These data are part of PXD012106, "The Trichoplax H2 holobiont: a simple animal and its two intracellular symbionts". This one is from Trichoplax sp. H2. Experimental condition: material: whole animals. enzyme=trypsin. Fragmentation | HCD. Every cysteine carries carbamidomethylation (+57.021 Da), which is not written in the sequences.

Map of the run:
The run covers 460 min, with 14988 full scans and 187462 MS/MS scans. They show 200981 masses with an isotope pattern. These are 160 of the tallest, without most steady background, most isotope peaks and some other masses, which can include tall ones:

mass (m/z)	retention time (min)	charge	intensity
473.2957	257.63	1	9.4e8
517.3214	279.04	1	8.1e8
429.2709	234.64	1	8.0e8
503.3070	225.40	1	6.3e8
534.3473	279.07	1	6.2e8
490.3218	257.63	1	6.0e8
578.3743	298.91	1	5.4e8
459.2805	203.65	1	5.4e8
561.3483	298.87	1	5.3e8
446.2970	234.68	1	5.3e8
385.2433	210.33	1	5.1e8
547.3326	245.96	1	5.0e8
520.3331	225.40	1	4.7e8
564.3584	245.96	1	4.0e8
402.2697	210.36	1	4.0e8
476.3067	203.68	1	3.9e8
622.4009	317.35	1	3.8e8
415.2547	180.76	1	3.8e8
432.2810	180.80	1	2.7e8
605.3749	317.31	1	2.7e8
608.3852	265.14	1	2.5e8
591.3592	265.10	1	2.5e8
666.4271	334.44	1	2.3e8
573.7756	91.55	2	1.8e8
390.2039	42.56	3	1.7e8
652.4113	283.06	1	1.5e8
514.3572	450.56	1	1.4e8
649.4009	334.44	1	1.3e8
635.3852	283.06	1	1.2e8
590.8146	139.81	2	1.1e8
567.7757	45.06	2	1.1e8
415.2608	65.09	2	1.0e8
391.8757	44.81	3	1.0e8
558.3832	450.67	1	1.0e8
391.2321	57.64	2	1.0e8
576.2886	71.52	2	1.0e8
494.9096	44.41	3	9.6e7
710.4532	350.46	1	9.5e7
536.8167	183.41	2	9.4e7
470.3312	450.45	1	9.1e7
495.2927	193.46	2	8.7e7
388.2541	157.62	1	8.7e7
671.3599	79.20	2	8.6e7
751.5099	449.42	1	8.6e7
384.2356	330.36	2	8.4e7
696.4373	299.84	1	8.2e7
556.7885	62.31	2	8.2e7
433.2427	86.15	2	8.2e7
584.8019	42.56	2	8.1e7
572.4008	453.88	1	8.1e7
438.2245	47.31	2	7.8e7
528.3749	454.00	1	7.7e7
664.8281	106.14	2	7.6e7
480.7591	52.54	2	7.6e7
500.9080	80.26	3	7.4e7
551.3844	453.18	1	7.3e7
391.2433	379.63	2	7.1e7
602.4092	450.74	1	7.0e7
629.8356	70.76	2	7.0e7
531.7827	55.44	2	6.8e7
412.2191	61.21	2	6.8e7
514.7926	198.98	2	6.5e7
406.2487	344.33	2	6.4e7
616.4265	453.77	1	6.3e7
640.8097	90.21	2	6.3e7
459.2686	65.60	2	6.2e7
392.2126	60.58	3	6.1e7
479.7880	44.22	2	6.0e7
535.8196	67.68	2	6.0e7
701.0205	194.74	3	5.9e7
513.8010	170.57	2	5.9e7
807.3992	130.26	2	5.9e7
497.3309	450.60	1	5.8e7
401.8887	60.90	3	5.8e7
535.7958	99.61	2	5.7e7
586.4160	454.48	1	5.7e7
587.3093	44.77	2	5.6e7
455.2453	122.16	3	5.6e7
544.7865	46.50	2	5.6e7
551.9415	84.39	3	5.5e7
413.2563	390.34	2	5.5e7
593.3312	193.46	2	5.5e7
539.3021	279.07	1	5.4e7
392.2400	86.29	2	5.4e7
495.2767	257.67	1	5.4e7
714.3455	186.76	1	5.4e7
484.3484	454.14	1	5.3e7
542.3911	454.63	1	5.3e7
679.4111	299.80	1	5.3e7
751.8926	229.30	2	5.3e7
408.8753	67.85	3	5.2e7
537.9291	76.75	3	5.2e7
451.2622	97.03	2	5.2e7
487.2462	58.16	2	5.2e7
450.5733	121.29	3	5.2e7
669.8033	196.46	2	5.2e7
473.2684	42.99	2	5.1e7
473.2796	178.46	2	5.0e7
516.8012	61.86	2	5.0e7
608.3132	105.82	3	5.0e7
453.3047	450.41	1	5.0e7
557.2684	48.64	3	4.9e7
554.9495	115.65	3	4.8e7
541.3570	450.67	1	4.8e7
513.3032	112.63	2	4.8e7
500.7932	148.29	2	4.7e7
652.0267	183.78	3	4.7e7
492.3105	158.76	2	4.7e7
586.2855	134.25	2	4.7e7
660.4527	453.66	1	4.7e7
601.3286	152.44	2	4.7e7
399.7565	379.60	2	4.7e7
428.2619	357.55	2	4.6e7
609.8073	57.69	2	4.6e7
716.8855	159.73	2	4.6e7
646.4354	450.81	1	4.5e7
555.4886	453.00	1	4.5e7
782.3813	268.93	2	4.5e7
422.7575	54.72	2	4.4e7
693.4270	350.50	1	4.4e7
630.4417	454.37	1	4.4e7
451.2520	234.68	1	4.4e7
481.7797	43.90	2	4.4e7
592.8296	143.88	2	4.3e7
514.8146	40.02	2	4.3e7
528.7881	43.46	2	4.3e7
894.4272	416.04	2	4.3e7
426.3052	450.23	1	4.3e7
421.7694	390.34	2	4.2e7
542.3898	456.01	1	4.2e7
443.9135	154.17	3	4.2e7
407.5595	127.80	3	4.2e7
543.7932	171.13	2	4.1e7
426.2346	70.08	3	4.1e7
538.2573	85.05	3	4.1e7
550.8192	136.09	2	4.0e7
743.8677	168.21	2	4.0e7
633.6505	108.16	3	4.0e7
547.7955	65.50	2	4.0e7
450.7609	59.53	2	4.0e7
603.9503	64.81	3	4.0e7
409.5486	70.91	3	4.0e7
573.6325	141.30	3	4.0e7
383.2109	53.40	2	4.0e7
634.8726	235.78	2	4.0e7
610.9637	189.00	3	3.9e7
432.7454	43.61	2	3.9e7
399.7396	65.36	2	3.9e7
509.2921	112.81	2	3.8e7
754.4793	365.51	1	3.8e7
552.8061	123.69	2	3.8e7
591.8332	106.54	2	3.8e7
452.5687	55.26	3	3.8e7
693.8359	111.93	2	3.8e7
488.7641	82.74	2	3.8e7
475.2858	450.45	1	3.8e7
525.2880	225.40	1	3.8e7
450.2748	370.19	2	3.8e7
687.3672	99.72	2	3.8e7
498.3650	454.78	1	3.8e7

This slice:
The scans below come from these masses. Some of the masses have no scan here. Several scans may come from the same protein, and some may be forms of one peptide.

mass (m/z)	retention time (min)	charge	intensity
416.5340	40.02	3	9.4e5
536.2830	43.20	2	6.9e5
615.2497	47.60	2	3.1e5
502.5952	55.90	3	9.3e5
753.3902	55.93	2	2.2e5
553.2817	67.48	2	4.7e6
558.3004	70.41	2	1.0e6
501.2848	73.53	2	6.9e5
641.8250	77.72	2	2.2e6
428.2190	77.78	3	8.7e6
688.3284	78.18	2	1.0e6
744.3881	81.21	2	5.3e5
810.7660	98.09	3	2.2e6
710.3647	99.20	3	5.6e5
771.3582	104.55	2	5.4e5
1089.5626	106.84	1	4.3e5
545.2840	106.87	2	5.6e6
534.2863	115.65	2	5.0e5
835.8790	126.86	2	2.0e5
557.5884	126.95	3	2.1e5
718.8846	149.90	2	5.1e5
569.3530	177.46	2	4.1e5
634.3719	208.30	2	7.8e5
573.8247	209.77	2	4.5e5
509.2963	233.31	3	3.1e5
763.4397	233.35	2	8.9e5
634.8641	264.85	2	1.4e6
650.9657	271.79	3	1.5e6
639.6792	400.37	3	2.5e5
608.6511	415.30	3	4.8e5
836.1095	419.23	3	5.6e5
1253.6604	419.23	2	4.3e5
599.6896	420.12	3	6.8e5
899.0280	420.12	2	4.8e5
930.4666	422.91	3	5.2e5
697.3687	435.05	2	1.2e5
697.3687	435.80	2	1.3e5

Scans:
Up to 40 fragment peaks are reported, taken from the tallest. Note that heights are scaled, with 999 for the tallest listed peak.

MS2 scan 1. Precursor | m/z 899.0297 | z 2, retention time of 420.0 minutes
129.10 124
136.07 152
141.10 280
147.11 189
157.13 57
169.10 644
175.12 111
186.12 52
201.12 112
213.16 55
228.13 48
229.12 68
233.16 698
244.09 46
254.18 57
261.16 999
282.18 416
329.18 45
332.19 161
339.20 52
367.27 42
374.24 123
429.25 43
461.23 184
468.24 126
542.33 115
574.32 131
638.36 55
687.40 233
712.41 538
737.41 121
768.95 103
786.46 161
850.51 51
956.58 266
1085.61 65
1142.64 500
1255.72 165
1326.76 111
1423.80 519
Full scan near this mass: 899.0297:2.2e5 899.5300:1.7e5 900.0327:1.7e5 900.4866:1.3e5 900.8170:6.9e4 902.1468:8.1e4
Fragment assignments: 129.10 [y1-H2O]; 141.10 [int PA-CO]; 147.11 [y1]; 169.10 [int PA]; 213.16 [int LV]; 233.16 [a2]; 244.09 [int GEG]; 261.16 [b2]; 282.18 [int LPA]; 332.19 [y3]; 339.20 [int PAIG]; 374.24 [b3]; 461.23 [y4]; 468.24 [int PAIGE]; 542.33 [b5]; 574.32 [y5]; 687.40 [y6]; 712.41 [y14++]; 768.95 [y15++]; 786.46 [y7]; 956.58 [y9]; 1085.61 [y10]; 1142.64 [y11]; 1255.72 [y12]; 1326.76 [y13]; 1423.80 [y14]
Likeliest peptide: FLLPAIGEGLVLLEGQK (prob. 0.99)
From: Cytochrome P450 (TRIADDRAFT_54815, B3RT29, Trichoplax adhaerens)

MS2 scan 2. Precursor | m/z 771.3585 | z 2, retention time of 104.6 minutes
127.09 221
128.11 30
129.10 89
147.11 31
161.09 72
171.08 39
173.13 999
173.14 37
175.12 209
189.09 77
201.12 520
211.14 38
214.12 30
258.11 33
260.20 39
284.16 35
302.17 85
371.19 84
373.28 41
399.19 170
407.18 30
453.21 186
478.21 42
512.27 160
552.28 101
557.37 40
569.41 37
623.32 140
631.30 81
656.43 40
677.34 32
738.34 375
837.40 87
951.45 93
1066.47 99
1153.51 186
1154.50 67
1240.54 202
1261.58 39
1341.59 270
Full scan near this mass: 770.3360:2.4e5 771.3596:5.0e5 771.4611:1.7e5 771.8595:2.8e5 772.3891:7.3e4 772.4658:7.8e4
Fragment assignments: 161.09 [int TS-CO]; 171.08 [int TS-H2O]; 173.13 [a2]; 175.12 [y1]; 189.09 [int TS]; 201.12 [b2]; 214.12 [int NV]; 284.16 [b3-H2O]; 302.17 [b3]; 371.19 [b4-H2O]; 453.21 [y3]; 552.28 [y4]; 623.32 [y5]; 738.34 [y6]; 837.40 [y7]; 951.45 [y8]; 1066.47 [y9]; 1153.51 [y10]; 1240.54 [y11]; 1341.59 [y12]
Likeliest peptide: TVTSSDNVDAVYDR (prob. 0.99)
From: UMP-CMP kinase (TRIADDRAFT_24660, B3RTI6, Trichoplax adhaerens)

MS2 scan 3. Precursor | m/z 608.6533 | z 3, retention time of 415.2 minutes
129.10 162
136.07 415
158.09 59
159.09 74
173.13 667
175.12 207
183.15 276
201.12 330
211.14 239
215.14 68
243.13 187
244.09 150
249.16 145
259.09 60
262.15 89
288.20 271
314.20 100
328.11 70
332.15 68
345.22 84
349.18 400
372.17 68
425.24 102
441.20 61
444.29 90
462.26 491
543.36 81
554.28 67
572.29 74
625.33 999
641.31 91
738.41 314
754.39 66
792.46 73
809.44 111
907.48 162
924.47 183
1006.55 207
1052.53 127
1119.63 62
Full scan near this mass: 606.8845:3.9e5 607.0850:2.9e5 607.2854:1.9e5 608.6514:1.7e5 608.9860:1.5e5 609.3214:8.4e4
Fragment assignments: 136.07 [immonium Y]; 158.09 [y1-NH3]; 173.13 [a2]; 175.12 [y1]; 201.12 [b2]; 215.14 [int LE-CO]; 243.13 [int LE]; 244.09 [int QD]; 259.09 [int EE]; 262.15 [y2]; 314.20 [b3]; 332.15 [y3-NH3]; 349.18 [y3]; 372.17 [int LEE]; 425.24 [b4-H2O]; 462.26 [y4]; 554.28 [b5-H2O]; 572.29 [b5]; 625.33 [y5]; 641.31 [b6-H2O]; 738.41 [y6]; 754.39 [b7-H2O]; 809.44 [y7]; 924.47 [y8]; 1052.53 [y9]
Likeliest peptide: SLLEESIQDAIYLSSR (prob. 0.99)
From: Kinesin motor domain-containing protein (TRIADDRAFT_62201, B3SD45, Trichoplax adhaerens)

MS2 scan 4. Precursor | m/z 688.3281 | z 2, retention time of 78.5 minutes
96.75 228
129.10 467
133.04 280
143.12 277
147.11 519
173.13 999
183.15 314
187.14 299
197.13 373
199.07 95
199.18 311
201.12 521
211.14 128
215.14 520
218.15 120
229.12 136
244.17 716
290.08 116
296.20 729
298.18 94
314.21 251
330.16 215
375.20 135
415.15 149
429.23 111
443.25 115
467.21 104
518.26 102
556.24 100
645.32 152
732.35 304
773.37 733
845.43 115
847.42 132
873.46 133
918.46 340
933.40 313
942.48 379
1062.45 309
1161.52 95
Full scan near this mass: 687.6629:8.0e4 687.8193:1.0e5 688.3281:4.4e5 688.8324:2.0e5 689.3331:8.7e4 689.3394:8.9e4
Fragment assignments: 129.10 [y1-H2O]; 133.04 [immonium C(cam)]; 147.11 [y1]; 187.14 [a2]; 197.13 [b2-H2O]; 201.12 [y2-NH3]; 215.14 [b2]; 218.15 [y2]; 229.12 [int VE]; 290.08 [int EC]; 296.20 [b3-H2O]; 314.21 [b3]; 330.16 [int TVE]; 443.25 [b4]; 467.21 [y9++]; 518.26 [y5]; 556.24 [int PASNAD]; 773.37 [y8]; 933.40 [y9]; 1062.45 [y10]; 1161.52 [y11]
Likeliest peptide: ITVECPASNADAK (prob. 0.99)
From: N-acetyltransferase domain-containing protein (TRIADDRAFT_61594, B3SBF2, Trichoplax adhaerens)

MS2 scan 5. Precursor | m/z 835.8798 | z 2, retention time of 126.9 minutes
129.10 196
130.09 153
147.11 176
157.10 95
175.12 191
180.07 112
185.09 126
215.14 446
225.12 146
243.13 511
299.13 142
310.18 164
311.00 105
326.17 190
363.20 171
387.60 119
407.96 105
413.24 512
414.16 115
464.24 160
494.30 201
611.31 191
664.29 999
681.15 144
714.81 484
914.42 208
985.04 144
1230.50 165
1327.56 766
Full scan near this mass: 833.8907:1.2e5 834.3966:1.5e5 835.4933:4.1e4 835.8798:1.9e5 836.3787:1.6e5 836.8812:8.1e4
Fragment assignments: 157.10 [int PS-CO]; 175.12 [y1]; 185.09 [int PS]; 215.14 [a2]; 225.12 [b2-H2O]; 243.13 [b2]; 299.13 [int PSN]; 326.17 [b3-H2O]; 363.20 [y3]; 414.16 [int PSND]; 464.24 [y4]; 611.31 [y5]; 664.29 [y12++]; 714.81 [y13++]; 914.42 [y8]; 1230.50 [y11]; 1327.56 [y12]
Likeliest peptide: ELTPSNDTSDFTSTR (prob. 0.99)
From: Uncharacterized protein (TRIADDRAFT_28161, B3S350, Trichoplax adhaerens)

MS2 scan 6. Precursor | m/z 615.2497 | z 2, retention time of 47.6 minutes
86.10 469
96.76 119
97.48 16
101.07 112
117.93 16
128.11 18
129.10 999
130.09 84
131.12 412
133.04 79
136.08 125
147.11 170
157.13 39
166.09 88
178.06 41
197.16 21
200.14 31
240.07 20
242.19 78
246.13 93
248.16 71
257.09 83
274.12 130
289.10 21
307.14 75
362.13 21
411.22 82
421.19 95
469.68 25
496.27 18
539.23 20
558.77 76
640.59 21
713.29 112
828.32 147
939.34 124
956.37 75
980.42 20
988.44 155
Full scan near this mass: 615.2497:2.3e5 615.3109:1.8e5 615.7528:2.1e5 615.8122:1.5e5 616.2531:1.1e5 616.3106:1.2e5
Fragment assignments: 86.10 [immonium L/I]; 101.07 [immonium Q]; 129.10 [y1-H2O]; 130.09 [y1-NH3]; 133.04 [immonium C(cam)]; 136.08 [immonium Y]; 147.11 [y1]; 246.13 [a2]; 274.12 [b2]; 307.14 [y2]; 421.19 [y3]; 469.68 [y7-H2O++]; 713.29 [y5]; 828.32 [y6]; 939.34 [y7-NH3]; 956.37 [y7]
Likeliest peptide: LCQDYENCK (prob. 0.99)
From: N-acetyltransferase domain-containing protein (TRIADDRAFT_61594, B3SBF2, Trichoplax adhaerens)

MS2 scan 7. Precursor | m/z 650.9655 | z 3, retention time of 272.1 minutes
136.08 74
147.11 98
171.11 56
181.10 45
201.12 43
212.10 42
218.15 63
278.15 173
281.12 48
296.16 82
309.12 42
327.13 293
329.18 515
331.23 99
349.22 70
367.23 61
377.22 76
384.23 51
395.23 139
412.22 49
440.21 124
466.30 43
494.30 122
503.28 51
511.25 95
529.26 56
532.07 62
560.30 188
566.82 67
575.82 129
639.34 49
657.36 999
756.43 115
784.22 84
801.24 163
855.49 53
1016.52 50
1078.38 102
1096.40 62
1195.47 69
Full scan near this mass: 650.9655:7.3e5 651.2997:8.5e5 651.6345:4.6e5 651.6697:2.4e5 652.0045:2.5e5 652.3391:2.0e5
Fragment assignments: nothing assigned
Likeliest peptide: none found

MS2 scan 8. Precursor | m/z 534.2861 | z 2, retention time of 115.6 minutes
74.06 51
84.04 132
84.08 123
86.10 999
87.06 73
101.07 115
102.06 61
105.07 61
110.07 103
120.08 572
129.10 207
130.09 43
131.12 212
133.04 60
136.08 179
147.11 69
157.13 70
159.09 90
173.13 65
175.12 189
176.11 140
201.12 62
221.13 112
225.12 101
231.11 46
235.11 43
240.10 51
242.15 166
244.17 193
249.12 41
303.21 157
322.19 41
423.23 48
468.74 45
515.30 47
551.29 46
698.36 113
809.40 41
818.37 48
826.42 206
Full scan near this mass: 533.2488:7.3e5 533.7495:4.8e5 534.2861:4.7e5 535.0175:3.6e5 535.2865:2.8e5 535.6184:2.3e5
Fragment assignments: 74.06 [immonium T]; 84.04 [immonium Q-NH3]; 86.10 [immonium L/I]; 101.07 [immonium Q]; 120.08 [immonium F]; 175.12 [y1]; 221.13 [int TF-CO]; 225.12 [b2-NH3]; 231.11 [int TF-H2O]; 242.15 [b2]; 249.12 [int TF]; 322.19 [y2]; 423.23 [y3]; 468.74 [y7-H2O++]; 551.29 [y4]; 698.36 [y5]; 809.40 [y6-NH3]; 826.42 [y6]
Likeliest peptide: LQQFQTFR (prob. 0.99)
From: Kinesin motor domain-containing protein (TRIADDRAFT_62201, B3SD45, Trichoplax adhaerens)

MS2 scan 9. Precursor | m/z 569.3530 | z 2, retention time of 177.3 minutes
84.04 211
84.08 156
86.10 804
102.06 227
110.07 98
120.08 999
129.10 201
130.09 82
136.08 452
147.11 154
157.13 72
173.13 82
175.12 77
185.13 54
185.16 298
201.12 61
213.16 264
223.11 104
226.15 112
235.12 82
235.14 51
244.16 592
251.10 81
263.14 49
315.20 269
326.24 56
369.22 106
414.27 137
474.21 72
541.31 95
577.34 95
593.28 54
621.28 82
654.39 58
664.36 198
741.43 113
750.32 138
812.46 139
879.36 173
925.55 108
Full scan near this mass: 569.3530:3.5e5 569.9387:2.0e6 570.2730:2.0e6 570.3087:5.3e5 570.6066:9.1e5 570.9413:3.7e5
Fragment assignments: 86.10 [immonium L/I]; 175.12 [y1]; 185.16 [a2]; 213.16 [b2]; 326.24 [b3]; 369.22 [y3]; 541.31 [y5]; 654.39 [y6]; 741.43 [y7]; 812.46 [y8]; 925.55 [y9]
Likeliest peptide: IVIASITAPPR (prob. 0.99)
From: Kinesin motor domain-containing protein (TRIADDRAFT_62201, B3SD45, Trichoplax adhaerens)
Probably mixed in: EGAPHFEEFSYVAPK, 3+, precursor 569.94. Ions: 147.11 [y1]; 244.16 [y2]; 315.20 [y3]; 414.27 [y4]; 577.34 [y5]; 664.36 [y6]

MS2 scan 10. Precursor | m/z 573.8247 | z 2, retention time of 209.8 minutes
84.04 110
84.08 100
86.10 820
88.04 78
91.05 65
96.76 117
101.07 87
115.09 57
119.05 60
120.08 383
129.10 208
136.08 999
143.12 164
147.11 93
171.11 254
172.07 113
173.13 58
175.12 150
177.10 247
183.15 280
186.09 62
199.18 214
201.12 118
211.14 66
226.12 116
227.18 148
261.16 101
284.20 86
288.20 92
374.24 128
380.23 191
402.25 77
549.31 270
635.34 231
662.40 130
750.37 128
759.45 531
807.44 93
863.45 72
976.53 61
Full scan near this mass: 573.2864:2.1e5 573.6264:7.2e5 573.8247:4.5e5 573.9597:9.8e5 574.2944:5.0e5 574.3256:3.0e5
Fragment assignments: 84.08 [immonium K-NH3]; 86.10 [immonium L/I]; 88.04 [immonium D]; 129.10 [y1-H2O]; 136.08 [immonium Y]; 143.12 [a2]; 147.11 [y1]; 171.11 [b2]; 284.20 [b3]; 635.34 [y5]; 750.37 [y6]; 863.45 [y7]; 976.53 [y8]
Likeliest peptide: VALIDPDYIK (prob. 0.99)
From: Cytochrome P450 (TRIADDRAFT_54815, B3RT29, Trichoplax adhaerens)

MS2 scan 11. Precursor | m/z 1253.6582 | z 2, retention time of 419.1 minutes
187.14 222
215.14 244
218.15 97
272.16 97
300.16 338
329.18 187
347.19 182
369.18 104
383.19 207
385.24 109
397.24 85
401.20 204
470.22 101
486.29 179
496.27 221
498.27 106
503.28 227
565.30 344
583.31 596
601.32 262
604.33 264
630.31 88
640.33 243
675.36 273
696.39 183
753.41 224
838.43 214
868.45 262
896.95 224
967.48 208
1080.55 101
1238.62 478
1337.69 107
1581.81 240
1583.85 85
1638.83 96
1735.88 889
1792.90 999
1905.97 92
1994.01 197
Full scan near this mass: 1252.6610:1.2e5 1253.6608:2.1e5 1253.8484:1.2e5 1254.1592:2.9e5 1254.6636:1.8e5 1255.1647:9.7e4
Fragment assignments: 187.14 [a2]; 215.14 [b2]; 218.15 [y2]; 272.16 [int SAL]; 300.16 [int LEG]; 329.18 [y3-H2O]; 347.19 [y3]; 383.19 [b4-H2O]; 401.20 [b4]; 496.27 [b5-H2O]; 498.27 [int PGPFV]; 503.28 [y5]; 583.31 [b6-H2O]; 601.32 [b6]; 604.33 [y6]; 675.36 [y7]; 696.39 [b7-H2O]; 753.41 [b8-H2O]; 838.43 [y8]; 868.45 [y17++]; 896.95 [y18++]; 967.48 [y9]; 1080.55 [y10]; 1238.62 [y12]; 1337.69 [y13]; 1581.81 [y15]; 1638.83 [y16]; 1735.88 [y17]; 1792.90 [y18]; 1905.97 [y19]
Likeliest peptide: TLEGLSLGPGPFVSALEYATGVEAK (prob. 0.98)
From: Haloacid dehalogenase-like hydrolase domain-containing protein 2 (TRIADDRAFT_24696, B3RU17, Trichoplax adhaerens)

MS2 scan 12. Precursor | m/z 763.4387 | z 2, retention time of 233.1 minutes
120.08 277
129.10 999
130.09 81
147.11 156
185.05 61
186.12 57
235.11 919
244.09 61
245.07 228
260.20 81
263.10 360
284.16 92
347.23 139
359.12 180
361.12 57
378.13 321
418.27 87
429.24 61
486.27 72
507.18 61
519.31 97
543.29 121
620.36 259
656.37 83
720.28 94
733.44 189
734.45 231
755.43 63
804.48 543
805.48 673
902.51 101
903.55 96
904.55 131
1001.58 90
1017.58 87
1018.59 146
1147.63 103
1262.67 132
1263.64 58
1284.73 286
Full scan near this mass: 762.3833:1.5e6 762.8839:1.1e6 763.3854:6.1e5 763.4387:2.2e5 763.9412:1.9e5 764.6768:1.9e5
Fragment assignments: 120.08 [immonium F]; 129.10 [y1-H2O]; 130.09 [y1-NH3]; 147.11 [y1]; 186.12 [y2-H2O]; 429.24 [y5]; 486.27 [y6]; 543.29 [y7]; 656.37 [y8]; 902.51 [y10]; 1001.58 [y11]; 1284.73 [y14]
Likeliest peptide: (ac)-AKPSVVFVLGGPGAGK (prob. 0.99)
From: UMP-CMP kinase (TRIADDRAFT_24660, B3RTI6, Trichoplax adhaerens)
Probably mixed in: DFDENVALTTASLK, 2+, precursor 762.38. Ions: 260.20 [y2]; 263.10 [b2]; 347.23 [y3]; 378.13 [b3]; 418.27 [y4]; 507.18 [b4]; 519.31 [y5]; 620.36 [y6]; 720.28 [b6]; 733.44 [y7]; 804.48 [y8]; 903.55 [y9]

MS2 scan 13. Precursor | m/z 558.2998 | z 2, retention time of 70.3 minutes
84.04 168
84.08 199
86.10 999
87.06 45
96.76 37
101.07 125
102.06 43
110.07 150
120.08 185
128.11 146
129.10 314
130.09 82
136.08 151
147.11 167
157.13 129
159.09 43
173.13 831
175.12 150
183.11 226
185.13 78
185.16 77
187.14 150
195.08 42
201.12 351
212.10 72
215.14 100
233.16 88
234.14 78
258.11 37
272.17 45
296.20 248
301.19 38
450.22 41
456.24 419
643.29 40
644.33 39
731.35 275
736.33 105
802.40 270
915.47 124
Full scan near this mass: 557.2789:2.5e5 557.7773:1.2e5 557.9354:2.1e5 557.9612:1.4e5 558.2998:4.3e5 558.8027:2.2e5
Fragment assignments: 84.08 [immonium K-NH3]; 86.10 [immonium L/I]; 129.10 [y1-H2O]; 130.09 [y1-NH3]; 147.11 [y1]; 157.13 [int LA-CO]; 173.13 [a2]; 183.11 [b2-H2O]; 185.13 [int LA]; 187.14 [int TL-CO]; 201.12 [b2]; 215.14 [int TL]; 296.20 [b3-H2O]; 456.24 [y4]; 644.33 [y6]; 731.35 [y7]; 802.40 [y8]; 915.47 [y9]
Likeliest peptide: VTLASSTPPDK (prob. 0.99)
From: Peptidase S1 domain-containing protein (TRIADDRAFT_53164, B3RNH1, Trichoplax adhaerens)

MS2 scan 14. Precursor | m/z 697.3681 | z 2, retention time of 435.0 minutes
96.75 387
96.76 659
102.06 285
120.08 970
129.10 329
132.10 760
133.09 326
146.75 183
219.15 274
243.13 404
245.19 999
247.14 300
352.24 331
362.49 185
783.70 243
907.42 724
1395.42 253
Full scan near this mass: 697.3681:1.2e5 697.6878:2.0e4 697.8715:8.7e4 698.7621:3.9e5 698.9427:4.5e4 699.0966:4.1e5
Fragment assignments: 102.06 [immonium E]; 120.08 [immonium F]; 132.10 [y1]; 219.15 [a2]; 243.13 [int IE]; 245.19 [y2]; 247.14 [b2]; 907.42 [b8]
Likeliest peptide: FVDAVDM(ox)IIELL (prob. 0.90)
From: Haloacid dehalogenase-like hydrolase domain-containing protein 2 (TRIADDRAFT_24696, B3RU17, Trichoplax adhaerens)

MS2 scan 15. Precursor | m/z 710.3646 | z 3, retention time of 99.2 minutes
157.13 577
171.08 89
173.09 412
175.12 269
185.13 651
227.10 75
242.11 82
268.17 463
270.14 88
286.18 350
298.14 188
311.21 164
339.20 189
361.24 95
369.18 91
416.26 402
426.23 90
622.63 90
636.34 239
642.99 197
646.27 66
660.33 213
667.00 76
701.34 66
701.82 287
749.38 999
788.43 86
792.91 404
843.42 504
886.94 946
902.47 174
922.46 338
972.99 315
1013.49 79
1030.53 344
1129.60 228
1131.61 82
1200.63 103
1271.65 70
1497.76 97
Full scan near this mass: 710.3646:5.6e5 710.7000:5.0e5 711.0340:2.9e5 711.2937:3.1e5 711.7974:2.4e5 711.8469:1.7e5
Fragment assignments: 157.13 [a2]; 173.09 [int AT]; 175.12 [y1]; 185.13 [b2]; 227.10 [int PE]; 268.17 [b3-H2O]; 286.18 [b3]; 298.14 [int PEA]; 339.20 [b4-H2O]; 369.18 [int PEAA]; 416.26 [y3]; 426.23 [b5-H2O]; 636.34 [y11++]; 660.33 [y5]; 749.38 [y13++]; 788.43 [y6]; 792.91 [y14++]; 843.42 [y15++]; 886.94 [y16++]; 902.47 [y7]; 922.46 [y17++]; 972.99 [y18++]; 1030.53 [y8]; 1129.60 [y9]; 1200.63 [y10]; 1497.76 [y13]
Likeliest peptide: LATASTSPEAAVQNKEDIQR (prob. 0.99)
From: Kinesin motor domain-containing protein (TRIADDRAFT_62201, B3SD45, Trichoplax adhaerens)

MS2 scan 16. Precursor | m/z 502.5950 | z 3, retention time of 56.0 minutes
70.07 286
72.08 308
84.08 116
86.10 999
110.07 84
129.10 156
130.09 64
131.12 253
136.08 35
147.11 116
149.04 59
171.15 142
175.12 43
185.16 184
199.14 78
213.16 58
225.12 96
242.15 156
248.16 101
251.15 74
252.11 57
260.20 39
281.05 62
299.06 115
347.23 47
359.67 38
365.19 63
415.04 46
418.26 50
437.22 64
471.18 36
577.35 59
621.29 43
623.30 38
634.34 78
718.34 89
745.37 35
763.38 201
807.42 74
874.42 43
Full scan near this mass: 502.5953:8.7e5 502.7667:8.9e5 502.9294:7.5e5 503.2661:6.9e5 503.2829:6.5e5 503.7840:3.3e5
Fragment assignments: 70.07 [immonium P]; 72.08 [immonium V]; 84.08 [immonium K-NH3]; 86.10 [immonium L/I]; 110.07 [immonium H]; 129.10 [y1-H2O]; 130.09 [y1-NH3]; 147.11 [y1]; 185.16 [a2]; 213.16 [b2]; 248.16 [y2]; 251.15 [int IH]; 252.11 [int HN]; 359.67 [y7++]; 365.19 [int IHN]; 471.18 [int PSGND]; 577.35 [b5]; 621.29 [y6]; 718.34 [y7]
Likeliest peptide: VIIHNPNPSGNDTK (prob. 0.90)
From: Kinesin motor domain-containing protein (TRIADDRAFT_62201, B3SD45, Trichoplax adhaerens)

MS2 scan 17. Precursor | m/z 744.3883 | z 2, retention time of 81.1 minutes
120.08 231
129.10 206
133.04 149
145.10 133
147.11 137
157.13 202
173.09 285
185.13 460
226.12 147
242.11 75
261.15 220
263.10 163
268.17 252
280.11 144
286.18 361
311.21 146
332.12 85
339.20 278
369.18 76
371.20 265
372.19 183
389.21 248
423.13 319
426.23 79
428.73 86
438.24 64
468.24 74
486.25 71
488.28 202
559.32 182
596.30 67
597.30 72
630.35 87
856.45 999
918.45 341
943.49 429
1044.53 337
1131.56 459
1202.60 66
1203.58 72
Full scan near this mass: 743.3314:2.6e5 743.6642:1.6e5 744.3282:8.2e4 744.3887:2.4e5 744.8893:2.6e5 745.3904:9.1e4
Compared with scan 15, this peptide measures about 641.31 Da lighter. The peaks in common include scan 15's b2 and b3. Shifted by that mass: scan 15's y7 to 261.15 (y2 here), y8 to 389.21 (y3 here), y9 to 488.28 (y4 here), y10 to 559.32 (y5 here), y13 to 856.45 (y8 here).
Fragment assignments: 129.10 [y1-H2O]; 145.10 [int AT-CO]; 147.11 [y1]; 157.13 [a2]; 173.09 [int AT]; 185.13 [b2]; 261.15 [y2]; 268.17 [b3-H2O]; 286.18 [b3]; 339.20 [b4-H2O]; 369.18 [int PEAA]; 371.20 [y7-H2O++]; 372.19 [y3-NH3]; 389.21 [y3]; 426.23 [b5-H2O]; 428.73 [y8++]; 468.24 [int PEAAV]; 488.28 [y4]; 559.32 [y5]; 596.30 [int PEAAVQ]; 630.35 [y6]; 856.45 [y8]; 943.49 [y9]; 1044.53 [y10]; 1131.56 [y11]; 1202.60 [y12]
Likeliest peptide: LATASTSPEAAVQNK (prob. 0.99)
From: Kinesin motor domain-containing protein (TRIADDRAFT_62201, B3SD45, Trichoplax adhaerens)

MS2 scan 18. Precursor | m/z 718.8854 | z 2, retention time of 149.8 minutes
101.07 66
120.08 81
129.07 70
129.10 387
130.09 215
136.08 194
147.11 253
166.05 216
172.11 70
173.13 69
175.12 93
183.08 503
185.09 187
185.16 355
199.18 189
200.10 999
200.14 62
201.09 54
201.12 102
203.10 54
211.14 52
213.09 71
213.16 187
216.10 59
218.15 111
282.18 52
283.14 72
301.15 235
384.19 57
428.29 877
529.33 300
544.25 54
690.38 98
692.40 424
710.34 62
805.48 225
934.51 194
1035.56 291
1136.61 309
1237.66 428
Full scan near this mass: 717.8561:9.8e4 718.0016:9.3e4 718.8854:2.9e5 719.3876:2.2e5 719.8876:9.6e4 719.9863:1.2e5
Fragment assignments: 101.07 [immonium Q]; 129.10 [y1-H2O]; 130.09 [y1-NH3]; 136.08 [immonium Y]; 147.11 [y1]; 172.11 [a2]; 183.08 [b2-NH3]; 185.09 [int TT-H2O]; 200.10 [b2]; 200.14 [y2-H2O]; 201.12 [y2-NH3]; 203.10 [int TT]; 211.14 [int PL]; 218.15 [y2]; 282.18 [int PLA]; 283.14 [b3-H2O]; 301.15 [b3]; 384.19 [b4-H2O]; 428.29 [y4]; 529.33 [y5]; 805.48 [y7]; 934.51 [y8]; 1035.56 [y9]; 1136.61 [y10]; 1237.66 [y11]
Likeliest peptide: AQTTTELYTPLAK (prob. 0.99)
From: RAP domain-containing protein (TRIADDRAFT_54076, B3RR16, Trichoplax adhaerens)

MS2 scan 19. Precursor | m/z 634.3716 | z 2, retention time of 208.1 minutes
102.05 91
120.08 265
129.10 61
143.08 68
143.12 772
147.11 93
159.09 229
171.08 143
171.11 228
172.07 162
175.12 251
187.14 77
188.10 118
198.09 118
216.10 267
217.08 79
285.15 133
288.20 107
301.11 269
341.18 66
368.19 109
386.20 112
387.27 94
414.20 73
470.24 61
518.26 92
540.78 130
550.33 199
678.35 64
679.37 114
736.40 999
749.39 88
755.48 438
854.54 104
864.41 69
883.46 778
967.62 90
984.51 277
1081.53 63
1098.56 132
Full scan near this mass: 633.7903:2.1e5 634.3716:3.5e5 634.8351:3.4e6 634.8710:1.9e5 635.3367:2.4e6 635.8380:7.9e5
Fragment assignments: 102.05 [immonium E]; 172.07 [b2]; 175.12 [y1]; 301.11 [b3]; 414.20 [b4]; 755.48 [y7]; 854.54 [y8]; 967.62 [y9]
Likeliest peptide: NGEIVPVAITVR (prob. 0.90)
From: UMP-CMP kinase (TRIADDRAFT_24660, B3RTI6, Trichoplax adhaerens)
Probably mixed in: GLNTFGEYVIR, 2+, precursor 634.83. Ions: 171.11 [b2]; 285.15 [b3]; 288.20 [y2]; 386.20 [b4]; 387.27 [y3]; 550.33 [y4]; 679.37 [y5]; 736.40 [y6]; 883.46 [y7]; 984.51 [y8]; 1098.56 [y9]

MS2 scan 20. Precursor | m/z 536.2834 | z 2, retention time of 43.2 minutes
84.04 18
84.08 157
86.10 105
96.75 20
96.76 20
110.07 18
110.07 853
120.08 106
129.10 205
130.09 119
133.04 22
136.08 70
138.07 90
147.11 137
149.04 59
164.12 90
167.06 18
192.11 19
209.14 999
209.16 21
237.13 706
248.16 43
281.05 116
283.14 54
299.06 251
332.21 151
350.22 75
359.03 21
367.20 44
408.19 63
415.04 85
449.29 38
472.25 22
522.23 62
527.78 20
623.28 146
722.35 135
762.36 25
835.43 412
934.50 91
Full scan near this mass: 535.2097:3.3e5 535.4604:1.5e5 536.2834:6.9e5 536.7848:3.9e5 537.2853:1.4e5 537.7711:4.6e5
Fragment assignments: 84.08 [immonium K-NH3]; 86.10 [immonium L/I]; 110.07 [immonium H]; 129.10 [y1-H2O]; 130.09 [y1-NH3]; 133.04 [immonium C(cam)]; 147.11 [y1]; 209.14 [a2]; 237.13 [b2]; 248.16 [y2]; 332.21 [b3-H2O]; 350.22 [b3]; 408.19 [y3]; 449.29 [b4]; 522.23 [y4]; 623.28 [y5]; 722.35 [y6]; 835.43 [y7]; 934.50 [y8]
Likeliest peptide: HVLVTNCTK (prob. 0.99)
From: Cytochrome P450 (TRIADDRAFT_54815, B3RT29, Trichoplax adhaerens)

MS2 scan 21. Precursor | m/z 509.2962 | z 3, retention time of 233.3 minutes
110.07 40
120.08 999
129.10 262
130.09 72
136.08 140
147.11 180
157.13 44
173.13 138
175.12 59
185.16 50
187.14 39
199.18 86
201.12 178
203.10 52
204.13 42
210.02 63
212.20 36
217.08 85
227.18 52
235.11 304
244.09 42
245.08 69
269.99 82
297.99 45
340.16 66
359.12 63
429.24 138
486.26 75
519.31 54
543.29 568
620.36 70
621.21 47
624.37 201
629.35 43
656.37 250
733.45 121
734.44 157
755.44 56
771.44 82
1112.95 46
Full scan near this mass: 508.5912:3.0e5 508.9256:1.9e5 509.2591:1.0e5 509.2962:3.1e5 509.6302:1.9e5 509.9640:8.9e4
The same neutral mass as scan 12, in a different charge state and at about the same time. Recurring here: that scan's y1, y5, y6, y7 and y8.
Fragment assignments: 120.08 [immonium F]; 129.10 [y1-H2O]; 130.09 [y1-NH3]; 147.11 [y1]; 204.13 [y2]; 429.24 [y5]; 486.26 [y6]; 543.29 [y7]; 624.37 [b6]; 656.37 [y8]; 755.44 [y9]; 771.44 [b7]
Likeliest peptide: (ac)-AKPSVVFVLGGPGAGK (prob. 0.99)
From: UMP-CMP kinase (TRIADDRAFT_24660, B3RTI6, Trichoplax adhaerens)
Probably mixed in: DFDENVALTTASLK, 3+, precursor 508.59. Ions: 519.31 [y5]; 620.36 [y6]; 621.21 [b5]; 733.45 [y7]

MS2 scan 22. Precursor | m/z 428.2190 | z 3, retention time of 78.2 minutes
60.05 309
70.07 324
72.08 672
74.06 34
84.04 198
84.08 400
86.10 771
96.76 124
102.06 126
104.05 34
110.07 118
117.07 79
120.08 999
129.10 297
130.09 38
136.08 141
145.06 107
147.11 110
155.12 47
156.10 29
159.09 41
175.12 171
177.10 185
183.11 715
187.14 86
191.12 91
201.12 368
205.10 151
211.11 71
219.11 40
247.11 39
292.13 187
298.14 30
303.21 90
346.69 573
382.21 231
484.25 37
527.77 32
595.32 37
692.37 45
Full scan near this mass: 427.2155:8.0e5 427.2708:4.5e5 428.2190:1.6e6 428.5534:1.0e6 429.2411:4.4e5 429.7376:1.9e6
Fragment assignments: 60.05 [immonium S]; 70.07 [immonium P]; 72.08 [immonium V]; 84.04 [immonium E-H2O]; 84.08 [immonium K-NH3]; 102.06 [a1]; 117.07 [int SG-CO]; 120.08 [immonium F]; 136.08 [immonium Y]; 145.06 [int SG]; 175.12 [y1]; 177.10 [int GF-CO]; 191.12 [int FA-CO]; 201.12 [a2]; 205.10 [int GF]; 211.11 [b2-H2O]; 219.11 [int FA]; 292.13 [int SGF]; 298.14 [b3-H2O]; 303.21 [y2]; 346.69 [y5++]; 382.21 [y6++]; 484.25 [y8++]; 527.77 [y9++]; 595.32 [y4]; 692.37 [y5]
Likeliest peptide: EVSGFAPYEKR (prob. 0.99)
From: 60S ribosomal protein L36 (TRIADDRAFT_37369, B3RS96, Trichoplax adhaerens)

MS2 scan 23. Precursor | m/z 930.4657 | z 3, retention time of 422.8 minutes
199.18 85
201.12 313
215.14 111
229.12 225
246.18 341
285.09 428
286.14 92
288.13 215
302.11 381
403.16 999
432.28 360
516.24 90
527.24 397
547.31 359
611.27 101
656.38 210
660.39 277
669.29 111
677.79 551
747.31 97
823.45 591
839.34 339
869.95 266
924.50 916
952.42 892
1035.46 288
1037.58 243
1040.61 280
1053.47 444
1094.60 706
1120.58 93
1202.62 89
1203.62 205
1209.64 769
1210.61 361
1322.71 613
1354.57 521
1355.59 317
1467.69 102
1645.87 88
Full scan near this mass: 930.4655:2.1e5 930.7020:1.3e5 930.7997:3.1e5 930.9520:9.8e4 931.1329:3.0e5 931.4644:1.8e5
Fragment assignments: 201.12 [int DI-CO]; 215.14 [int IT]; 229.12 [int DI]; 246.18 [y2]; 286.14 [int LDG]; 288.13 [int TW]; 302.11 [int WD]; 403.16 [int TWD]; 432.28 [y4]; 516.24 [int ITWD]; 527.24 [b9++]; 547.31 [y5]; 611.27 [b10-H2O++]; 660.39 [y6]; 669.29 [b11-NH3++]; 677.79 [b11++]; 823.45 [y7]; 839.34 [b7]; 924.50 [y8]; 952.42 [b8]; 1035.46 [b9-H2O]; 1037.58 [y9]; 1053.47 [b9]; 1094.60 [y10]; 1209.64 [y11]; 1322.71 [y12]; 1354.57 [b11]
Likeliest peptide: ALHQCDNITWDILDGLTYLDSVVK (prob. 0.99)
From: Cytochrome P450 (TRIADDRAFT_54815, B3RT29, Trichoplax adhaerens)

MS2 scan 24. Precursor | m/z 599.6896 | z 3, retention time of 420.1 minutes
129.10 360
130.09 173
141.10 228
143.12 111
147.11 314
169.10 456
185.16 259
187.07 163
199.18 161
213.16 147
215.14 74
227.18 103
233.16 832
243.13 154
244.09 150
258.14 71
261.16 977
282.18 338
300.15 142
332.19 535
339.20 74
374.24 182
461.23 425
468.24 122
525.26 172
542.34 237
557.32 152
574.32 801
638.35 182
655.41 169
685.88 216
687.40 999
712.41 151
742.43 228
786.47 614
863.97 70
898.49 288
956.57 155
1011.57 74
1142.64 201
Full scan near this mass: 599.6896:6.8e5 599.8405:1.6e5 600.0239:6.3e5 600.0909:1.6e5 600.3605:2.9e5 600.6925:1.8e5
The same neutral mass as scan 1, at another charge and at about the same time. Recurring here: that scan's y3, y4, y5, y6, y7, y9, y11 and y14++.
Fragment assignments: 129.10 [y1-H2O]; 130.09 [y1-NH3]; 141.10 [int PA-CO]; 147.11 [y1]; 169.10 [int PA]; 185.16 [int LV-CO]; 187.07 [int GE]; 199.18 [int LL-CO]; 213.16 [int LV]; 215.14 [int LE-CO]; 227.18 [int LL]; 233.16 [a2]; 243.13 [int LE]; 244.09 [int GEG]; 258.14 [y2-NH3]; 261.16 [b2]; 282.18 [int LPA]; 300.15 [int IGE]; 332.19 [y3]; 339.20 [int PAIG]; 374.24 [b3]; 461.23 [y4]; 468.24 [int PAIGE]; 525.26 [int PAIGEG]; 574.32 [y5]; 655.41 [b6]; 687.40 [y6]; 712.41 [y14++]; 786.47 [y7]; 898.49 [b9]; 956.57 [y9]; 1142.64 [y11]
Likeliest peptide: FLLPAIGEGLVLLEGQK (prob. 0.99)
From: Cytochrome P450 (TRIADDRAFT_54815, B3RT29, Trichoplax adhaerens)

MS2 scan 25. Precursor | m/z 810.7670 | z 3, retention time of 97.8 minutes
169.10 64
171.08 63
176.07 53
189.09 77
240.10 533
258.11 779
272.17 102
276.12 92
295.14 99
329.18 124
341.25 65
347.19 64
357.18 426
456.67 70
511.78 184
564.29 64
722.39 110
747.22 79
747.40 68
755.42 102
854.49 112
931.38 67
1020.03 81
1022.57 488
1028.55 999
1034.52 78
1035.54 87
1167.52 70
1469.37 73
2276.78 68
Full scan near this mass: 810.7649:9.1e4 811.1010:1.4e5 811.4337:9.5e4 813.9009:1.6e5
Fragment assignments: 169.10 [int PA]; 171.08 [b2-H2O]; 189.09 [b2]; 258.11 [b3-H2O]; 272.17 [y2]; 276.12 [b3]; 357.18 [b4-H2O]; 511.78 [y9++]; 755.42 [y6]; 854.49 [y7]; 1020.03 [y19-NH3++]; 1022.57 [y9]; 1028.55 [y19++]
Likeliest peptide: TSSVPATRPAQPSQPAVVQQQPR (prob. 0.90)
From: CHCH domain-containing protein (TRIADDRAFT_63474, B3RK29, Trichoplax adhaerens)

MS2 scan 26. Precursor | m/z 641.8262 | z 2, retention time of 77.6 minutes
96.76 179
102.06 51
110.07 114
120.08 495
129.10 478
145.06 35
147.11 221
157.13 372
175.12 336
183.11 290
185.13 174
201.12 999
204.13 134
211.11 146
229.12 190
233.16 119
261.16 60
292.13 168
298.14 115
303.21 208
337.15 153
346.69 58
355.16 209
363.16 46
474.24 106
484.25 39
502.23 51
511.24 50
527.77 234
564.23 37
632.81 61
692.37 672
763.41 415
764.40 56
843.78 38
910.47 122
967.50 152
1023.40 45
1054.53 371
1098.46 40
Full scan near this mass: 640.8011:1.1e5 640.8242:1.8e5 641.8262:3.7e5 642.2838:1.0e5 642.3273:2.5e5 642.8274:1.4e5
The same neutral mass as scan 22, in a different charge state. Recurring here: scan 22's y1, y2, y5, y5++, y8++ and y9++.
Fragment assignments: 102.06 [a1]; 120.08 [immonium F]; 145.06 [int SG]; 175.12 [y1]; 201.12 [a2]; 211.11 [b2-H2O]; 229.12 [b2]; 292.13 [int SGF]; 298.14 [b3-H2O]; 303.21 [y2]; 346.69 [y5++]; 355.16 [b4-H2O]; 484.25 [y8++]; 502.23 [b5-H2O]; 527.77 [y9++]; 632.81 [precursor-H2O++]; 692.37 [y5]; 763.41 [y6]; 910.47 [y7]; 967.50 [y8]; 1054.53 [y9]
Likeliest peptide: EVSGFAPYEKR (prob. 0.99)
From: 60S ribosomal protein L36 (TRIADDRAFT_37369, B3RS96, Trichoplax adhaerens)

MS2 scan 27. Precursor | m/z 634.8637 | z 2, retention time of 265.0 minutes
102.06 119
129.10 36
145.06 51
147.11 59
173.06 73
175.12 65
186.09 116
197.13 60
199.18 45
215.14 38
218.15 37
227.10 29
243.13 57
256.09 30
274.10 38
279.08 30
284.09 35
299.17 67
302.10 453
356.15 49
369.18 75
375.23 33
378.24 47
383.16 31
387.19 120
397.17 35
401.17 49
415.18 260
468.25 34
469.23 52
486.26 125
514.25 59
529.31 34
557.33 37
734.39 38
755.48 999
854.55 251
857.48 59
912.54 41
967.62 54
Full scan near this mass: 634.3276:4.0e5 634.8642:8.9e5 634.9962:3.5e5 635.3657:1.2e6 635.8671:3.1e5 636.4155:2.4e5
Compared with scan 19, the neutral mass is about 0.98 Da heavier. The peaks in common include that scan's y1, y7 and y8. Shifted by that mass: scan 19's b2 to 173.06, b3 to 302.10, b4 to 415.18.
Fragment assignments: 102.06 [immonium E]; 145.06 [a2]; 173.06 [b2]; 175.12 [y1]; 197.13 [int VP]; 215.14 [int IT]; 243.13 [int EI]; 274.10 [a3]; 284.09 [b3-H2O]; 302.10 [b3]; 375.23 [y3]; 378.24 [y7++]; 387.19 [a4]; 397.17 [b4-H2O]; 415.18 [b4]; 486.26 [a5]; 514.25 [b5]; 755.48 [y7]; 854.55 [y8]
Likeliest peptide: N(deam)GEIVPVAITVR (prob. 0.98)
From: UMP-CMP kinase (TRIADDRAFT_24660, B3RTI6, Trichoplax adhaerens)

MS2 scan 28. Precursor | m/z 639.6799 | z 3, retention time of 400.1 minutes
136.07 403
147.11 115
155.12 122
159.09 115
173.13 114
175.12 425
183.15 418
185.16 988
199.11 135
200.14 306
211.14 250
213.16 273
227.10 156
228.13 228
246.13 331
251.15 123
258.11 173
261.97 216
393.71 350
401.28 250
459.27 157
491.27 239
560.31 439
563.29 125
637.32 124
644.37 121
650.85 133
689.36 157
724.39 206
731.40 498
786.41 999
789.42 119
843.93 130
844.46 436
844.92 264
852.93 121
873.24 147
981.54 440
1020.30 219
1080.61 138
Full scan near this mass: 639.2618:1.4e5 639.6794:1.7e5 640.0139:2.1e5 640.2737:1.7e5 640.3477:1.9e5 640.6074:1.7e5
Fragment assignments: 136.07 [immonium Y]; 175.12 [y1]; 185.16 [a2]; 200.14 [int VQ-CO]; 213.16 [b2]; 228.13 [int VQ]; 251.15 [int HL]; 258.11 [int QE]; 401.28 [y3]; 491.27 [y9++]; 637.32 [b11++]; 644.37 [y6]; 650.85 [y12++]; 724.39 [y13++]; 731.40 [y7]; 843.93 [y15-H2O++]; 852.93 [y15++]; 981.54 [y9]; 1080.61 [y10]
Likeliest peptide: IVQEFGYVHLSAGDLLR (prob. 0.99)
From: UMP-CMP kinase (TRIADDRAFT_24660, B3RTI6, Trichoplax adhaerens)

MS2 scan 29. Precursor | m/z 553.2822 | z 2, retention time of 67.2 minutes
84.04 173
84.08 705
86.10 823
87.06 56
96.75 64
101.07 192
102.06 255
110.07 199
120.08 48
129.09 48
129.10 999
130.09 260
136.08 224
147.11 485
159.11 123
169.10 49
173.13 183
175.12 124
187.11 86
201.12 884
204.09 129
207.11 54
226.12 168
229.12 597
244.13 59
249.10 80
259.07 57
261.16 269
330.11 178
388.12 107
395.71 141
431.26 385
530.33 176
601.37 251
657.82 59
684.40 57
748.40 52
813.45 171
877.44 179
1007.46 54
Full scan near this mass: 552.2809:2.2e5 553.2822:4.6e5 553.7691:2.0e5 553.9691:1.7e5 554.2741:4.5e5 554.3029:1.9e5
Fragment assignments: 84.04 [immonium E-H2O]; 84.08 [immonium K-NH3]; 86.10 [immonium L/I]; 87.06 [immonium N]; 102.06 [immonium E]; 129.10 [y1-H2O]; 130.09 [y1-NH3]; 147.11 [y1]; 201.12 [a2]; 229.12 [b2]; 244.13 [y2-NH3]; 261.16 [y2]; 431.26 [y4]; 530.33 [y5]; 601.37 [y6]; 748.40 [y7]; 813.45 [y8-CH4SO]; 877.44 [y8]
Likeliest peptide: VEEM(ox)AVGLNK (prob. 0.99)
From: 60S ribosomal protein L36 (TRIADDRAFT_37369, B3RS96, Trichoplax adhaerens)

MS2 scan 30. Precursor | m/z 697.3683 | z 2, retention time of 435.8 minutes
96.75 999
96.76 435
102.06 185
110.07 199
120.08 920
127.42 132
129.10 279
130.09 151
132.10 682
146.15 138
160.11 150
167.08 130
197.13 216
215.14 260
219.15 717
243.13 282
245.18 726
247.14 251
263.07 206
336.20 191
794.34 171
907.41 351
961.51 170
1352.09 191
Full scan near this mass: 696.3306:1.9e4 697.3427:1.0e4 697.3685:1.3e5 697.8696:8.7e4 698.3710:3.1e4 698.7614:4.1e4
The same precursor as scan 14. Shared peaks include that scan's b2, b8, y1 and y2.
Fragment assignments: 102.06 [immonium E]; 120.08 [immonium F]; 132.10 [y1]; 215.14 [int IE-CO]; 219.15 [a2]; 243.13 [int IE]; 245.18 [y2]; 247.14 [b2]; 263.07 [int DM(ox)]; 794.34 [b7]; 907.41 [b8]
Likeliest peptide: FVDAVDM(ox)IIELL (prob. 0.90)
From: Haloacid dehalogenase-like hydrolase domain-containing protein 2 (TRIADDRAFT_24696, B3RU17, Trichoplax adhaerens)

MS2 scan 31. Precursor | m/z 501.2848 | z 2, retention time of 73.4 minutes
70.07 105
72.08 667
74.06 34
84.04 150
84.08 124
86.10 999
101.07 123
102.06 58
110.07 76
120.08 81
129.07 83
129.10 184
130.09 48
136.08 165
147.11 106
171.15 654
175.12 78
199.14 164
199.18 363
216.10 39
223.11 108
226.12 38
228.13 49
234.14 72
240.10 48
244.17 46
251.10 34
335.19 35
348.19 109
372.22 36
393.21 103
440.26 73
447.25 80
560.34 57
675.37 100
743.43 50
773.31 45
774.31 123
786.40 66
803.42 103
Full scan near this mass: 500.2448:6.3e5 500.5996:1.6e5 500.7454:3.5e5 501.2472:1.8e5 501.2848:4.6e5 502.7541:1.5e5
Fragment assignments: 72.08 [immonium V]; 84.04 [immonium Q-NH3]; 84.08 [immonium K-NH3]; 86.10 [immonium L/I]; 101.07 [immonium Q]; 129.10 [y1-H2O]; 130.09 [y1-NH3]; 147.11 [y1]; 171.15 [a2]; 199.14 [b2]; 228.13 [int VQ]; 234.14 [y2]; 348.19 [y3]; 393.21 [y7-H2O++]; 447.25 [y4]; 560.34 [y5]; 675.37 [y6]; 786.40 [y7-NH3]; 803.42 [y7]
Likeliest peptide: VVQDLVNSK (prob. 0.99)
From: Kinesin motor domain-containing protein (TRIADDRAFT_62201, B3SD45, Trichoplax adhaerens)

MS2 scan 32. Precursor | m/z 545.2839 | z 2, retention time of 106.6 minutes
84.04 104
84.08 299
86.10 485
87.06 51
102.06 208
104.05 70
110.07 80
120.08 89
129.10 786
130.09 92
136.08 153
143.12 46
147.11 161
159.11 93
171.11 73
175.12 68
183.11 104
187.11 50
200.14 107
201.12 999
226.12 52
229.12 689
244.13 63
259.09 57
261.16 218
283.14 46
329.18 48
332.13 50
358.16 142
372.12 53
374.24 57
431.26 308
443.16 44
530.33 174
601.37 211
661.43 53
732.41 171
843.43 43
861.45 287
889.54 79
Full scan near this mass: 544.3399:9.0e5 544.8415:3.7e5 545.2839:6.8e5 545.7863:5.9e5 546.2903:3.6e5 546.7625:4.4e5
Compared with scan 29, the neutral mass is about 16.00 Da lighter. The peaks in common include scan 29's b2, y1, y2, y4, y5 and y6. Shifted by that mass: that scan's y7 to 732.41, y8 to 861.45.
Fragment assignments: 84.04 [immonium E-H2O]; 84.08 [immonium K-NH3]; 86.10 [immonium L/I]; 87.06 [immonium N]; 102.06 [immonium E]; 104.05 [immonium M]; 129.10 [y1-H2O]; 130.09 [y1-NH3]; 143.12 [int AV-CO]; 147.11 [y1]; 171.11 [int AV]; 201.12 [a2]; 229.12 [b2]; 244.13 [y2-NH3]; 259.09 [int EE]; 261.16 [y2]; 332.13 [int EMA]; 358.16 [b3]; 374.24 [y3]; 431.26 [y4]; 530.33 [y5]; 601.37 [y6]; 732.41 [y7]; 843.43 [y8-H2O]; 861.45 [y8]
Likeliest peptide: VEEMAVGLNK (prob. 0.99)
From: 60S ribosomal protein L36 (TRIADDRAFT_37369, B3RS96, Trichoplax adhaerens)

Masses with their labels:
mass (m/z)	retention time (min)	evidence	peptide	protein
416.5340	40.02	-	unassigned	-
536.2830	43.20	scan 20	HVLVTNCTK	Cytochrome P450 (B3RT29)
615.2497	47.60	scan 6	LCQDYENCK	N-acetyltransferase domain-containing protein (B3SBF2)
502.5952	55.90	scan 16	VIIHNPNPSGNDTK	Kinesin motor domain-containing protein (B3SD45)
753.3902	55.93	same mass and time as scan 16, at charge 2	VIIHNPNPSGNDTK	Kinesin motor domain-containing protein (B3SD45)
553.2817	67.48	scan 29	VEEM(ox)AVGLNK	60S ribosomal protein L36 (B3RS96)
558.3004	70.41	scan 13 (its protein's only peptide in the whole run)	VTLASSTPPDK	Peptidase S1 domain-containing protein (B3RNH1) (rests on one peptide)
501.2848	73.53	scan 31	VVQDLVNSK	Kinesin motor domain-containing protein (B3SD45)
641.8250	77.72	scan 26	EVSGFAPYEKR	60S ribosomal protein L36 (B3RS96)
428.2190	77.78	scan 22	EVSGFAPYEKR	60S ribosomal protein L36 (B3RS96)
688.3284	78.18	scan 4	ITVECPASNADAK	N-acetyltransferase domain-containing protein (B3SBF2)
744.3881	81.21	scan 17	LATASTSPEAAVQNK	Kinesin motor domain-containing protein (B3SD45)
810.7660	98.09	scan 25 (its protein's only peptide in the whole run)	TSSVPATRPAQPSQPAVVQQQPR	CHCH domain-containing protein (B3RK29) (rests on one peptide)
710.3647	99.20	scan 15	LATASTSPEAAVQNKEDIQR	Kinesin motor domain-containing protein (B3SD45)
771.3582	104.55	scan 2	TVTSSDNVDAVYDR	UMP-CMP kinase (B3RTI6)
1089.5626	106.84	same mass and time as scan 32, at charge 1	VEEMAVGLNK	60S ribosomal protein L36 (B3RS96)
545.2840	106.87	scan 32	VEEMAVGLNK	60S ribosomal protein L36 (B3RS96)
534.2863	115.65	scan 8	LQQFQTFR	Kinesin motor domain-containing protein (B3SD45)
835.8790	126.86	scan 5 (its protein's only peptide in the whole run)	ELTPSNDTSDFTSTR	Uncharacterized protein (B3S350) (rests on one peptide)
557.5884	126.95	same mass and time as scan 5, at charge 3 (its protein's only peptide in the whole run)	ELTPSNDTSDFTSTR	Uncharacterized protein (B3S350) (rests on one peptide)
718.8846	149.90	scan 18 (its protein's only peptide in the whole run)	AQTTTELYTPLAK	RAP domain-containing protein (B3RR16) (rests on one peptide)
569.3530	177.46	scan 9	IVIASITAPPR	Kinesin motor domain-containing protein (B3SD45)
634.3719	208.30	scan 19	NGEIVPVAITVR	UMP-CMP kinase (B3RTI6)
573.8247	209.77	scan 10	VALIDPDYIK	Cytochrome P450 (B3RT29)
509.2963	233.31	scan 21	(ac)-AKPSVVFVLGGPGAGK	UMP-CMP kinase (B3RTI6)
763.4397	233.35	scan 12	(ac)-AKPSVVFVLGGPGAGK	UMP-CMP kinase (B3RTI6)
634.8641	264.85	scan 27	N(deam)GEIVPVAITVR	UMP-CMP kinase (B3RTI6)
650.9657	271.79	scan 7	unassigned	-
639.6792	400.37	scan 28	IVQEFGYVHLSAGDLLR	UMP-CMP kinase (B3RTI6)
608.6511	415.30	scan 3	SLLEESIQDAIYLSSR	Kinesin motor domain-containing protein (B3SD45)
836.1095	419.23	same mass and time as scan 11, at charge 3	TLEGLSLGPGPFVSALEYATGVEAK	Haloacid dehalogenase-like hydrolase domain-containing protein 2 (B3RU17)
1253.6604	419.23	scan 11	TLEGLSLGPGPFVSALEYATGVEAK	Haloacid dehalogenase-like hydrolase domain-containing protein 2 (B3RU17)
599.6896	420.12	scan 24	FLLPAIGEGLVLLEGQK	Cytochrome P450 (B3RT29)
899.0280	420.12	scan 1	FLLPAIGEGLVLLEGQK	Cytochrome P450 (B3RT29)
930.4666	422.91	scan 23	ALHQCDNITWDILDGLTYLDSVVK	Cytochrome P450 (B3RT29)
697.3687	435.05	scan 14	FVDAVDM(ox)IIELL	Haloacid dehalogenase-like hydrolase domain-containing protein 2 (B3RU17)
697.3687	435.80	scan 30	FVDAVDM(ox)IIELL	Haloacid dehalogenase-like hydrolase domain-containing protein 2 (B3RU17)

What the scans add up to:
- Scans 1, 10, 20, 23 and 24: 4 peptides of Cytochrome P450 (TRIADDRAFT_54815, B3RT29, Trichoplax adhaerens). These scans cover residues 92-110, 120-136 and 345-368 of its 454 residues.
- Scans 2, 12, 19, 21, 27 and 28: 4 peptides of UMP-CMP kinase (TRIADDRAFT_24660, B3RTI6, Trichoplax adhaerens). These scans cover residues 2-17, 24-40, 59-70 and 169-182 of its 190 residues.
- Scans 3, 8, 9, 15, 16, 17 and 31: 7 peptides of Kinesin motor domain-containing protein (TRIADDRAFT_62201, B3SD45, Trichoplax adhaerens). These scans cover residues 21-34, 164-174, 196-204, 288-307, 573-580 and 599-614 of its 647 residues.
- Scans 4 and 6: 2 peptides of N-acetyltransferase domain-containing protein (TRIADDRAFT_61594, B3SBF2, Trichoplax adhaerens). These scans cover residues 221-242 of its 278 residues.
- Scans 11, 14 and 30: 2 peptides of Haloacid dehalogenase-like hydrolase domain-containing protein 2 (TRIADDRAFT_24696, B3RU17, Trichoplax adhaerens). These scans cover residues 151-175 and 247-258 of its 258 residues.
- Scans 22, 26, 29 and 32: 2 peptides of 60S ribosomal protein L36 (TRIADDRAFT_37369, B3RS96, Trichoplax adhaerens). These scans cover residues 2-11 and 44-54 of its 100 residues.